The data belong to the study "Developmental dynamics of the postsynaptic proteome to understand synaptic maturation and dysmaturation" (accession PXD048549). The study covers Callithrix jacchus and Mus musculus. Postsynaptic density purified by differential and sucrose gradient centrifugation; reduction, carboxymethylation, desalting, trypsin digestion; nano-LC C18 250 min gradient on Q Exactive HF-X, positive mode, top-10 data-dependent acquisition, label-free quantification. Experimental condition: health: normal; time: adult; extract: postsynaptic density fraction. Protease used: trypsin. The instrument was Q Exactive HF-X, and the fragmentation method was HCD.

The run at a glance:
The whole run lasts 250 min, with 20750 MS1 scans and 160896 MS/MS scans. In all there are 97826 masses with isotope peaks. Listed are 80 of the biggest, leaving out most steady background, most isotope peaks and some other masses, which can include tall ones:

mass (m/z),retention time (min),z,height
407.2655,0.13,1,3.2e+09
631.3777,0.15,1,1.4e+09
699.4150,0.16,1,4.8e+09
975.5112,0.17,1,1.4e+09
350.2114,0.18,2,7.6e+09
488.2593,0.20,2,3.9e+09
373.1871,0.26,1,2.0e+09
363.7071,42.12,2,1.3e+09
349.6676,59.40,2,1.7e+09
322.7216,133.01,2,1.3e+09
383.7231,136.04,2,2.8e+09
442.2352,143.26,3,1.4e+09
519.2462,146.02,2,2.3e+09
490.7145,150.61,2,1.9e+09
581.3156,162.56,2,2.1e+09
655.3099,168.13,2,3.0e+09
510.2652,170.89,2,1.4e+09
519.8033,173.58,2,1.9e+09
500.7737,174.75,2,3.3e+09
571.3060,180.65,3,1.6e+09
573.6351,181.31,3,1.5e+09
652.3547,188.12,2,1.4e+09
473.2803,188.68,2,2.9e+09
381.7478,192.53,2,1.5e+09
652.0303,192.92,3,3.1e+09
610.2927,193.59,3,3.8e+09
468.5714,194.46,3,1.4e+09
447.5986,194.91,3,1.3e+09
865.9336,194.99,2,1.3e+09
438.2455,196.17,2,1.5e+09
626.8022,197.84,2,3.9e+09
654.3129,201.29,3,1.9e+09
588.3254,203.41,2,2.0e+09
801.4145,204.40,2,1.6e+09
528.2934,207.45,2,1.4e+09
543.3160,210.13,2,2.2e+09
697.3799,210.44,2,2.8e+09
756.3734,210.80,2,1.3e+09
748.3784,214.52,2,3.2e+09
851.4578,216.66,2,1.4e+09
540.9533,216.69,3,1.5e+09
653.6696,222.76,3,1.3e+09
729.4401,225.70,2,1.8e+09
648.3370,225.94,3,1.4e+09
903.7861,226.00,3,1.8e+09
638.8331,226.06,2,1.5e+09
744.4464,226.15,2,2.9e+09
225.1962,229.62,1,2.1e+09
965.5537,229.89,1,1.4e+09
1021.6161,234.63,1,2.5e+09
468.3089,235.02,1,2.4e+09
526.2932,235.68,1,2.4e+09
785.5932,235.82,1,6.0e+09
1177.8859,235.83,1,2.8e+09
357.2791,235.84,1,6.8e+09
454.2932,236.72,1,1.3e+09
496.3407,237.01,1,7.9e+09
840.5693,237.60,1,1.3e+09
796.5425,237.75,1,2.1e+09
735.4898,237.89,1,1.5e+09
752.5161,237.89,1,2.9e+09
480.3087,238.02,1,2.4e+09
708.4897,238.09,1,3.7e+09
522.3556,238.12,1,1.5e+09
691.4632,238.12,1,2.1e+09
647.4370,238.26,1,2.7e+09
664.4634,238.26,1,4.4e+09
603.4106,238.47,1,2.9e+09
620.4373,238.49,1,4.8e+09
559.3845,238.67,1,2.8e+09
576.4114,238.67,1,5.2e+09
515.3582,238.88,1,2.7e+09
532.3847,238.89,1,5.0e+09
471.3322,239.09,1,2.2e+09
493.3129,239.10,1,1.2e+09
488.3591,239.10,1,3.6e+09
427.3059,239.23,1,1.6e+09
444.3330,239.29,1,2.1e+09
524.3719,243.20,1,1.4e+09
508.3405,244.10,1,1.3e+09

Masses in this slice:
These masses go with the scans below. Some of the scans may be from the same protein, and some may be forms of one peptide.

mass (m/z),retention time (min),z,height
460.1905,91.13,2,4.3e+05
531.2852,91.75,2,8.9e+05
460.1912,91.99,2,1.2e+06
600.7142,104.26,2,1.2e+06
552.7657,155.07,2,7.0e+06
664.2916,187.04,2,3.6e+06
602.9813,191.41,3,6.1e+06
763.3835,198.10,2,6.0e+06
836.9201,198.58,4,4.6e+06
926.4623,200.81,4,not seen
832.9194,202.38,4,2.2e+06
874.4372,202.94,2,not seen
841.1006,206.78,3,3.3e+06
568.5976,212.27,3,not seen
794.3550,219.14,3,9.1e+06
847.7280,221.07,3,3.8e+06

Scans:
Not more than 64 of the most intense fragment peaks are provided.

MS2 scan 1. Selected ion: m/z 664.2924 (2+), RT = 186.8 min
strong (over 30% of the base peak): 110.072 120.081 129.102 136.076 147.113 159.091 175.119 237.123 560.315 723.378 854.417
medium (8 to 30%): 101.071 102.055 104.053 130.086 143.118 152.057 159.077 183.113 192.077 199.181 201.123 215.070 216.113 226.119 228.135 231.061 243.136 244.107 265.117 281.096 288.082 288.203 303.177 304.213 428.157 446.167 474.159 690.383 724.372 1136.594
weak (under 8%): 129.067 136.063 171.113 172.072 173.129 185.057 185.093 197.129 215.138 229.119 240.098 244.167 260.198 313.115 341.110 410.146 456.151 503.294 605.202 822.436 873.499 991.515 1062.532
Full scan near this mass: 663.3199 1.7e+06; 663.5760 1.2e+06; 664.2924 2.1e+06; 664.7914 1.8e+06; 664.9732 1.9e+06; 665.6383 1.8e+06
Peptide call: DDGWMYGTVQR
Conf.: 0.99
Identified fragments:
175.119,y1
303.177,y2
503.294,y4
560.315,y5
723.378,y6
854.417,y7
231.061,b2
288.082,b3
474.159,b4
605.202,b5
456.151,b4-H2O
446.167,a4
159.077,int(GT)
173.129,int(TV-CO)
183.113,int(TV-H2O)
201.123,int(TV)
216.113,int(GW-CO)
228.135,int(VQ)
244.107,int(GW)
101.071,imm Q
104.053,imm M
136.076,imm Y
159.091,imm W

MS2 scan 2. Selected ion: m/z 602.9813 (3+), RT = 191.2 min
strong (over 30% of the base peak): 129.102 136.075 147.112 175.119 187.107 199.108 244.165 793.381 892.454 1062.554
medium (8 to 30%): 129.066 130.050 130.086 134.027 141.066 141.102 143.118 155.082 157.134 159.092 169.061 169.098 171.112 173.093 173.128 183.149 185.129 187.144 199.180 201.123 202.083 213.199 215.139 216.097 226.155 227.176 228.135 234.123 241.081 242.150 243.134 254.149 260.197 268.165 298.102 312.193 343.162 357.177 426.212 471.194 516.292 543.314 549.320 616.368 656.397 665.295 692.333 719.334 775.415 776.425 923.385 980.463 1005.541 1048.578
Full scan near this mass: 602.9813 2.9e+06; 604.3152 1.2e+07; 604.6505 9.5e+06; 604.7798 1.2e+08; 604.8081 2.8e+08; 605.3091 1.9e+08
Peptide call: EGEEAGPRDPLLEAVPK
Conf.: 0.90
Identified fragments:
147.112,y1
244.165,y2
543.314,y5
656.397,y6
129.102,y1-H2O
130.086,y1-NH3
226.155,y2-H2O
169.061,b2-H2O
298.102,b3-H2O
923.385,b9-H2O

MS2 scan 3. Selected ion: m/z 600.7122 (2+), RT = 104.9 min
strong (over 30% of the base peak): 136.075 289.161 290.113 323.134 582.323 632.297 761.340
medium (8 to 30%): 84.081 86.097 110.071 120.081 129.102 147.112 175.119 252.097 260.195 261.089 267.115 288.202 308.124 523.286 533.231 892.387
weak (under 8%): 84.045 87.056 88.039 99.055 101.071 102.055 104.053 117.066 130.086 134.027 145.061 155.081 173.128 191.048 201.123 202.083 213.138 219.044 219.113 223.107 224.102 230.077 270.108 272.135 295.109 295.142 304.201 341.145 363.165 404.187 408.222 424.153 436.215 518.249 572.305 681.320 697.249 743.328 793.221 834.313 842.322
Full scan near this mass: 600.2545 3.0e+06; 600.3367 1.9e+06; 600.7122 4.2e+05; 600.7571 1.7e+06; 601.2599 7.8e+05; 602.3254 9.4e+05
Peptide call: GC(+58.01)FHC(+58.01)EVC(+58.01)K picked at isotope +1
Conf.: 0.85
Identified fragments:
147.112,y1
308.124,y2
697.249,y5
834.313,y6
219.044,b2
793.221,b6
129.102,y1-H2O
130.086,y1-NH3
191.048,a2
84.045,imm E-H2O
84.081,imm K-NH3
102.055,imm E
110.071,imm H
120.081,imm F

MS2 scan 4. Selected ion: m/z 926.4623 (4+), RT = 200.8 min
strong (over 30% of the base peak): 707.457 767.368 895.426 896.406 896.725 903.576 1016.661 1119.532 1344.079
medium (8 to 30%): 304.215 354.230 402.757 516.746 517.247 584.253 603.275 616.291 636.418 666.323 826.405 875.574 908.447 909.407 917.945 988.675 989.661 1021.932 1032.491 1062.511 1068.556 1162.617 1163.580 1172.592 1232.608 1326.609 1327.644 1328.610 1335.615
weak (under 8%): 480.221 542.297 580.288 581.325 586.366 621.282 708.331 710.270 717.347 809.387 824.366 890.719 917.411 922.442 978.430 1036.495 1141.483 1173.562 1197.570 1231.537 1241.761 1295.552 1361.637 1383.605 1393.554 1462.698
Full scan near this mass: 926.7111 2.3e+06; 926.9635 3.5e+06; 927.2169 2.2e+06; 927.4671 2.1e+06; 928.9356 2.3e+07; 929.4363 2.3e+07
Peptide call: RPGIIVAPVLPGAYQQSHSQGYGYMHQTSVSSMR
Conf.: 0.90
Identified fragments:
480.221,y4
666.323,y6
767.368,y7
895.426,y8
1032.491,y9
516.746,y9++
1326.609,y11
1383.605,y12
978.430,y17++
1021.932,y18++
1231.537,y21++
1295.552,y23++
1344.079,y24++
896.406,y24+++
636.418,b6
707.457,b7
354.230,b7++
402.757,b8++
903.576,b9
1016.661,b10
1241.761,b13
1141.483,y20-NH3++
1327.644,b25-NH3++
517.247,y9++ 13C

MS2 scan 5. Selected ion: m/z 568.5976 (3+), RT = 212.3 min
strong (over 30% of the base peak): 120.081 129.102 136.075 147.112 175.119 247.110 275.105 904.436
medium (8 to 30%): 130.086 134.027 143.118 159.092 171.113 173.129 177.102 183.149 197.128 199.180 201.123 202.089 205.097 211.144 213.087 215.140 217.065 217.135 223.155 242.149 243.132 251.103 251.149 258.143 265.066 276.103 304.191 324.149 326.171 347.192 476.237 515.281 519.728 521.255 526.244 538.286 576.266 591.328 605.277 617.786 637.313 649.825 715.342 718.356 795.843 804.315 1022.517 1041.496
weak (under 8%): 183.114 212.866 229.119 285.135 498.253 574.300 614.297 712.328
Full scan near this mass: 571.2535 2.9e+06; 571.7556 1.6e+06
Peptide call: LC(+58.01)MGSLHWLEEAEK
Conf.: 0.99
Identified fragments:
147.112,y1
347.192,y3
476.237,y4
605.277,y5
718.356,y6
904.436,y7
1041.496,y8
521.255,y8++
649.825,y11++
715.342,y12++
795.843,y13++
275.105,b2
129.102,y1-H2O
130.086,y1-NH3
258.143,y2-H2O
247.110,a2
159.092,imm W

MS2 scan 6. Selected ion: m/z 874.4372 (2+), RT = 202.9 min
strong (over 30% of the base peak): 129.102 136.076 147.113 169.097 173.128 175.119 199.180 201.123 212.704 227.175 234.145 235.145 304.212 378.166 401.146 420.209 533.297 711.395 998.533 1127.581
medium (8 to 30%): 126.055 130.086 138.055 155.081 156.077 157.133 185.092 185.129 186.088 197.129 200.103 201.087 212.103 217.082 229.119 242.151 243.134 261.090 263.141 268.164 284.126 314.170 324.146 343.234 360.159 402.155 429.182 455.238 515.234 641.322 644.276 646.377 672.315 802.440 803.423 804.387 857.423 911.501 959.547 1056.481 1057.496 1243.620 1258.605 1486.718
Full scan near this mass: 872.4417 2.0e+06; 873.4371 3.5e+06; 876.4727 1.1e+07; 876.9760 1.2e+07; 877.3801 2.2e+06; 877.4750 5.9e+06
Peptide call: LIANDDM(+15.99)AELLLGESK
Conf.: 0.90
Identified fragments:
147.113,y1
234.145,y2
420.209,y4
533.297,y5
646.377,y6
959.547,y9
227.175,b2
129.102,y1-H2O
130.086,y1-NH3
199.180,a2
314.170,int(AEL)

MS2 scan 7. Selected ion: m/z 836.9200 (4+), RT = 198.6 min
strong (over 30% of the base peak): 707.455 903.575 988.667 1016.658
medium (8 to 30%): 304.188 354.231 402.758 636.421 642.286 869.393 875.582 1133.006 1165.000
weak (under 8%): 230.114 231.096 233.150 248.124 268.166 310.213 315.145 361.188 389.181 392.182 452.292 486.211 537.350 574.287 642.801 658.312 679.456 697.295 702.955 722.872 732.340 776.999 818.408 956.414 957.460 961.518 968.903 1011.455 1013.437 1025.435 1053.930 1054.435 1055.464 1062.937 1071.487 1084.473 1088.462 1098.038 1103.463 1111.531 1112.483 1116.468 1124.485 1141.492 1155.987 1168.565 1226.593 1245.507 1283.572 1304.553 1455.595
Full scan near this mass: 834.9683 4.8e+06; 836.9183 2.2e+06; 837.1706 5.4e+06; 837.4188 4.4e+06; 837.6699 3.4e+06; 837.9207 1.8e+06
Against scan 4, the neutral mass is about 358.17 Da lighter. Shared peaks include that scan's b6, b7, b7++, b8++, b9 and b10. Moved by the same mass, divided by the ion's charge: that scan's y12 to 1025.435 (y9 here), y23++ to 1116.468 (y20++ here), y24++ to 1165.000 (y21++ here), y24+++ to 776.999 (y21+++ here).
Peptide call: RPGIIVAPVLPGAYQQSHSQGYGYM(+15.99)HQTSVS
Conf.: 0.90
Identified fragments:
658.312,y6
1025.435,y9
1245.507,y11
1116.468,y20++
1165.000,y21++
776.999,y21+++
537.350,b5
636.421,b6
707.455,b7
354.231,b7++
402.758,b8++
903.575,b9
452.292,b9++
1016.658,b10
1084.473,y20-CH4SO++
1133.006,y21-CH4SO++
1155.987,y21-H2O++
679.456,a7
875.582,a9
988.667,a10
230.114,int(QT)
268.166,int(PGI)
310.213,int(PVL)
389.181,int(PGAY)

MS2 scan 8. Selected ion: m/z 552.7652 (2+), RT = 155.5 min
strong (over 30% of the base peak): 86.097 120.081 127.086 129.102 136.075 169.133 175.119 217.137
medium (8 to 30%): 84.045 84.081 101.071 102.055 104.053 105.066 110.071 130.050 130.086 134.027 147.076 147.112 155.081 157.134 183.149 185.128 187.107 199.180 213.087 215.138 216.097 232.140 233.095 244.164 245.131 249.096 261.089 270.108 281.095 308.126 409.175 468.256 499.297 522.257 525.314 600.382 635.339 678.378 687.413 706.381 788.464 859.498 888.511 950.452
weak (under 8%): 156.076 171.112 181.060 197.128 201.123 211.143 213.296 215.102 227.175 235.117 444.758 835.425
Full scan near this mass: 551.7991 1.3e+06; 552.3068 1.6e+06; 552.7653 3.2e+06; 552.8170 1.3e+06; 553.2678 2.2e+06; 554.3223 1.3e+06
Peptide call: GPDEALLTC(+58.01)K
Conf.: 0.99
Identified fragments:
147.112,y1
308.126,y2
409.175,y3
522.257,y4
635.339,y5
706.381,y6
835.425,y7
950.452,y8
155.081,b2
270.108,b3
129.102,y1-H2O
130.086,y1-NH3
127.086,a2
84.045,imm E-H2O
84.081,imm K-NH3
86.097,imm L/I
102.055,imm E

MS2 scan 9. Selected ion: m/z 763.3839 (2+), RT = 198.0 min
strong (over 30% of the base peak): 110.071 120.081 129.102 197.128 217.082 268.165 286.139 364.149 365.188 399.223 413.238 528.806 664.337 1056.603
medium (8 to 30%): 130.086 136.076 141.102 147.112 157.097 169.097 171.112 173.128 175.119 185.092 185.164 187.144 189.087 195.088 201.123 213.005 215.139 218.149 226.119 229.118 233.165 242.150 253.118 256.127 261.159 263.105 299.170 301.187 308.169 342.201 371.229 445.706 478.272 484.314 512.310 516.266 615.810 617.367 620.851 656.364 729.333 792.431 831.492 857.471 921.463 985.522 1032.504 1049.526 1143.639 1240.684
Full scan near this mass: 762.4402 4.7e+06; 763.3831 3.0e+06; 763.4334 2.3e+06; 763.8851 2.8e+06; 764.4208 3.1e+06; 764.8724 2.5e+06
Peptide call: SEFLQESNLIM(+15.99)AK
Conf.: 0.99
Identified fragments:
147.112,y1
218.149,y2
365.188,y3
478.272,y4
792.431,y7
921.463,y8
1049.526,y9
217.082,b2
364.149,b3
129.102,y1-H2O
130.086,y1-NH3
201.123,y2-NH3
301.187,y3-CH4SO
857.471,y8-CH4SO
985.522,y9-CH4SO
1032.504,y9-NH3
516.266,y9-H2O++
189.087,a2
120.081,imm F
Likely also present: LTAPSPQTIQQTLK, 2+, precursor 763.43. Ions: b2 215.139, y7 831.492, y9 1056.603, y10 1143.639, y11 1240.684

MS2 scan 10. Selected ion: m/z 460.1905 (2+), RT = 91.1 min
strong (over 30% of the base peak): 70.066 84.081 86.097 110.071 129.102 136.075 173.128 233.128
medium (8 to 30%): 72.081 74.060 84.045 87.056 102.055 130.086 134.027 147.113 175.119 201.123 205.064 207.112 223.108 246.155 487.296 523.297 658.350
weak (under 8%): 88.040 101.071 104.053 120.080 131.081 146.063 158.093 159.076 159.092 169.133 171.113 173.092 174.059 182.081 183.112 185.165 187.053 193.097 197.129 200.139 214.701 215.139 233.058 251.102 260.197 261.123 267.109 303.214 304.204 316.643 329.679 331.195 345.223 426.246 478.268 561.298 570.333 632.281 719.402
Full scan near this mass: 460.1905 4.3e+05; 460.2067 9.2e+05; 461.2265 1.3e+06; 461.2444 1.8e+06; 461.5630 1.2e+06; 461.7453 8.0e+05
Peptide call: (+42.01)-MNPQC(+58.01)AR
Conf.: 0.95
Identified fragments:
175.119,y1
246.155,y2
632.281,y5
316.643,y5++
174.059,b1
158.093,y1-NH3
146.063,a1
70.066,imm P
84.045,imm Q-NH3
87.056,imm N
101.071,imm Q
104.053,imm M

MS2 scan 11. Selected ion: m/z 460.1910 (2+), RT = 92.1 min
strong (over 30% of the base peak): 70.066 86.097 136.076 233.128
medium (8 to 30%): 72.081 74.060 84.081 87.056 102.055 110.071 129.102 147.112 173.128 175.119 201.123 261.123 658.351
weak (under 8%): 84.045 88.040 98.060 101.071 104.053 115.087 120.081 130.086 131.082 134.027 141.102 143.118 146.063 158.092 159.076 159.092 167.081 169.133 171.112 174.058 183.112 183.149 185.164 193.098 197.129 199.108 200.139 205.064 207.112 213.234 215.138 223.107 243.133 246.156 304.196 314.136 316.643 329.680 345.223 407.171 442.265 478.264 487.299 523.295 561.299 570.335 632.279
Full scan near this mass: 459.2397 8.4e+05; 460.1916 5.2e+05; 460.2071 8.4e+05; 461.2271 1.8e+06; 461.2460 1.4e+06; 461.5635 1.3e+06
The same precursor as scan 10. Recurring here: that scan's b1, y1, y2, y5 and y5++.
Peptide call: (+42.01)-MNPQC(+58.01)AR
Conf.: 0.98
Identified fragments:
175.119,y1
246.156,y2
407.171,y3
632.279,y5
316.643,y5++
174.058,b1
158.092,y1-NH3
146.063,a1
70.066,imm P
84.045,imm Q-NH3
87.056,imm N
101.071,imm Q
104.053,imm M

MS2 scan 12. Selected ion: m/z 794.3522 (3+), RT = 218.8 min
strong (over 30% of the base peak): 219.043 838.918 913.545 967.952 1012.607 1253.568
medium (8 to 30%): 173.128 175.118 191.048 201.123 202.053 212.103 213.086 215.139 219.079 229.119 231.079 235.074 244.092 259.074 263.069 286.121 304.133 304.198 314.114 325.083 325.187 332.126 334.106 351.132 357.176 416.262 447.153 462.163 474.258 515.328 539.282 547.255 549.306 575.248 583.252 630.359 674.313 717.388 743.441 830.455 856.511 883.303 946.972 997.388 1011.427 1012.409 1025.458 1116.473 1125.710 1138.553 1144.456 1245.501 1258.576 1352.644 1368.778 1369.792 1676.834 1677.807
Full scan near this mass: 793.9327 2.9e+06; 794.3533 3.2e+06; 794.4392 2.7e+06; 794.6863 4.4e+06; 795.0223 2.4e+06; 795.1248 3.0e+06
Peptide call: C(+58.01)GIDPC(+58.01)PNLVDC(+58.01)FISRPTEK
Conf.: 0.99
Identified fragments:
474.258,y4
630.359,y5
717.388,y6
1138.553,y9
1253.568,y10
1352.644,y11
1676.834,y14
838.918,y14++
967.952,y16++
1025.458,y17++
219.043,b2
332.126,b3
447.153,b4
229.119,y4-NH3++
314.114,b3-H2O
191.048,a2
304.133,a3
325.187,int(PNL)
539.282,int(PNLVD)
583.252,int(PC(+58.01)PNL)

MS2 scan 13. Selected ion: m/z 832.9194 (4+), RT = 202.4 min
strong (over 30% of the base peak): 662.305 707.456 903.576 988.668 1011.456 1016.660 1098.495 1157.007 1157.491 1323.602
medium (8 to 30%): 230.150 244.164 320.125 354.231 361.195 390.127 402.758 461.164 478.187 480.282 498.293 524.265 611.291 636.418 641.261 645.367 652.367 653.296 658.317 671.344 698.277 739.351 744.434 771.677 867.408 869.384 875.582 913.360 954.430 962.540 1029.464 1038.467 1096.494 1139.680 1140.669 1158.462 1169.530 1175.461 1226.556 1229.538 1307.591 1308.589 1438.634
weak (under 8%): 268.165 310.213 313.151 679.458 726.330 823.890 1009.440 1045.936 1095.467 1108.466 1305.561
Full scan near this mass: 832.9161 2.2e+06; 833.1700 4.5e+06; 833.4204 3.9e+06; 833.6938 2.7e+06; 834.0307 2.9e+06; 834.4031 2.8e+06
Relative to scan 7, this peptide measures about 16.00 Da lighter. Recurring here: that scan's b6, b7, b7++, b8++, b9, b10 and y6. Moved by the same mass, divided by the ion's charge: scan 7's y9 to 1009.440, y20++ to 1108.466, y21++ to 1157.007, y21+++ to 771.677.
Peptide call: RPGIIVAPVLPGAYQQSHSQGYGYMHQTSVS
Conf.: 0.90
Identified fragments:
658.317,y6
1009.440,y9
1229.538,y11
1108.466,y20++
1157.007,y21++
771.677,y21+++
636.418,b6
707.456,b7
354.231,b7++
402.758,b8++
903.576,b9
1016.660,b10
679.458,a7
875.582,a9
988.668,a10
268.165,int(PGI)
310.213,int(PVL)

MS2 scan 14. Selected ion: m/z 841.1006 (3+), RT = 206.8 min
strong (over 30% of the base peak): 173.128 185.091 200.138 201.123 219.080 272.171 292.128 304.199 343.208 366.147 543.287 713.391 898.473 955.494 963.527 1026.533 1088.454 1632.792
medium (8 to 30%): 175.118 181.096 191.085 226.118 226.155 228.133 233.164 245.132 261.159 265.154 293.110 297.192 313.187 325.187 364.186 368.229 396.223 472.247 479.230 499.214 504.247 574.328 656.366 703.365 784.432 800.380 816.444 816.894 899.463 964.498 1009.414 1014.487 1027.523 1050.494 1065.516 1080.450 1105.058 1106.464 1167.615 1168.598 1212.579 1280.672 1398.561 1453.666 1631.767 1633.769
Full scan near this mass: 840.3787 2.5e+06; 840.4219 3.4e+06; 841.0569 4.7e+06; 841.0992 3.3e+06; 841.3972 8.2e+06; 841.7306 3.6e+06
Peptide call: SPKPGPAPHDQELGFFLETGLQR
Conf.: 0.90
Identified fragments:
175.118,y1
574.328,y5
703.365,y6
816.444,y7
963.527,y8
1167.615,y10
1105.058,y20++
185.091,b2
313.187,b3
Likely also present: SMFLQMGTTAGPSGEAGGGAGLAEAPR, 3+, precursor 841.07. Ions: b2 219.080, y2 272.171, y3 343.208, b3 366.147, y4 472.247, b4 479.230, y5 543.287, y6 656.366, y7 713.391, y8 784.432, y10 898.473, y11 955.494, y12 1026.533

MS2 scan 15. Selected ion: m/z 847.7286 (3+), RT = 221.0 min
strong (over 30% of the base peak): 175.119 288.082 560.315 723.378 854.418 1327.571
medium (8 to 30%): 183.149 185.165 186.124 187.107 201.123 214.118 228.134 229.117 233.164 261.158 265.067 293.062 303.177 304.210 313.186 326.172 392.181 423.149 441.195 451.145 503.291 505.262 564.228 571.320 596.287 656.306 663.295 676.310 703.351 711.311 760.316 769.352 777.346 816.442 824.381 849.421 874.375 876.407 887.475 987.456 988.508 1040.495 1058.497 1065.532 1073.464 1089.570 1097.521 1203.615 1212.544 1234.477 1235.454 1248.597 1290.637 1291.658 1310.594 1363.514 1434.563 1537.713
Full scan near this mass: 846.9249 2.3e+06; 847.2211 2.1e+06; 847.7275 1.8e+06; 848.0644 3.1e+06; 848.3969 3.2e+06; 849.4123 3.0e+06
Compared with scan 1, the neutral mass is about 1213.59 Da heavier. Recurring here: that scan's y1, y2, y4, y5, y6 and y7.
Peptide call: DGDYIVNVQPIDDGWMYGTVQR
Conf.: 0.99
Identified fragments:
175.119,y1
303.177,y2
503.291,y4
560.315,y5
723.378,y6
854.418,y7
1040.495,y8
1097.521,y9
1212.544,y10
1327.571,y11
1537.713,y13
769.352,y13++
288.082,b3
451.145,b4
564.228,b5
663.295,b6
777.346,b7
876.407,b8
824.381,y14-H2O++
760.316,b7-NH3
423.149,a4
186.124,int(VN-CO)
201.123,int(TV)
214.118,int(VN)
228.134,int(VQ)
229.117,int(ID)
313.186,int(VNV)
326.172,int(PID)
392.181,int(DYI)
441.195,int(PIDD)

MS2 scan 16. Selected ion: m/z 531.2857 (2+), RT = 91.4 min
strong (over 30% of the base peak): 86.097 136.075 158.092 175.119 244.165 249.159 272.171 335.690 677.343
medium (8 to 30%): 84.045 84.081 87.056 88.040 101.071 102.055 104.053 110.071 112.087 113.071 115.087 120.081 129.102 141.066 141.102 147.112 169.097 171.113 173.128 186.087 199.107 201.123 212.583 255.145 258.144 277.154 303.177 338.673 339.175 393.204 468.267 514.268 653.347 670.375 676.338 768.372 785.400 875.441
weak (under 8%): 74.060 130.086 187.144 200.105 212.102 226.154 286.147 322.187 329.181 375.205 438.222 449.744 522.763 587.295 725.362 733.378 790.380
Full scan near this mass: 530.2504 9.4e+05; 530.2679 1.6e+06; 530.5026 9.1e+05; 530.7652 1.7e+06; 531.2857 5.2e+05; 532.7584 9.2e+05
Peptide call: no reliable match

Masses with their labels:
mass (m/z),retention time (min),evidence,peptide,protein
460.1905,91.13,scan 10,(+42.01)-MNPQC(+58.01)AR,NEBL
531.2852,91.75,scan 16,unassigned,-
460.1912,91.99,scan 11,(+42.01)-MNPQC(+58.01)AR,NEBL
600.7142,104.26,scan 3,GC(+58.01)FHC(+58.01)EVC(+58.01)K picked at isotope +1,NEBL
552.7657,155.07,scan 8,GPDEALLTC(+58.01)K,TTC7B
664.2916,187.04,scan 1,DDGWMYGTVQR,NEBL
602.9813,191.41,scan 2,EGEEAGPRDPLLEAVPK,CDC37
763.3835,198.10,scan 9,SEFLQESNLIM(+15.99)AK,TTC7B
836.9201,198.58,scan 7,RPGIIVAPVLPGAYQQSHSQGYGYM(+15.99)HQTSVS,NEBL
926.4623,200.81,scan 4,RPGIIVAPVLPGAYQQSHSQGYGYMHQTSVSSMR,NEBL
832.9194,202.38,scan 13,RPGIIVAPVLPGAYQQSHSQGYGYMHQTSVS,NEBL
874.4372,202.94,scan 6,LIANDDM(+15.99)AELLLGESK,TTC7B
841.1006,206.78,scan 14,SPKPGPAPHDQELGFFLETGLQR,TTC7B
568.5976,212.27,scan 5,LC(+58.01)MGSLHWLEEAEK,TTC7B
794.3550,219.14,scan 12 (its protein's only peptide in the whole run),C(+58.01)GIDPC(+58.01)PNLVDC(+58.01)FISRPTEK,Gjb6 (rests on one peptide)
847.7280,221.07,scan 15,DGDYIVNVQPIDDGWMYGTVQR,NEBL

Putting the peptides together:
- Scans 1, 3, 4, 7, 10, 11, 13 and 15: 6 peptides of LIM and SH3 domain protein 1 (NEBL, A0A8I4A350). These scans cover residues 1-7, 28-36, 172-205 and 234-255 of its 271 residues.
- Scans 5, 6, 8, 9 and 14: 5 peptides of Tetratricopeptide repeat protein 7B (TTC7B, A0A8J8XCQ6). These scans cover residues 37-52, 93-105, 202-224, 440-453 and 598-607 of its 916 residues.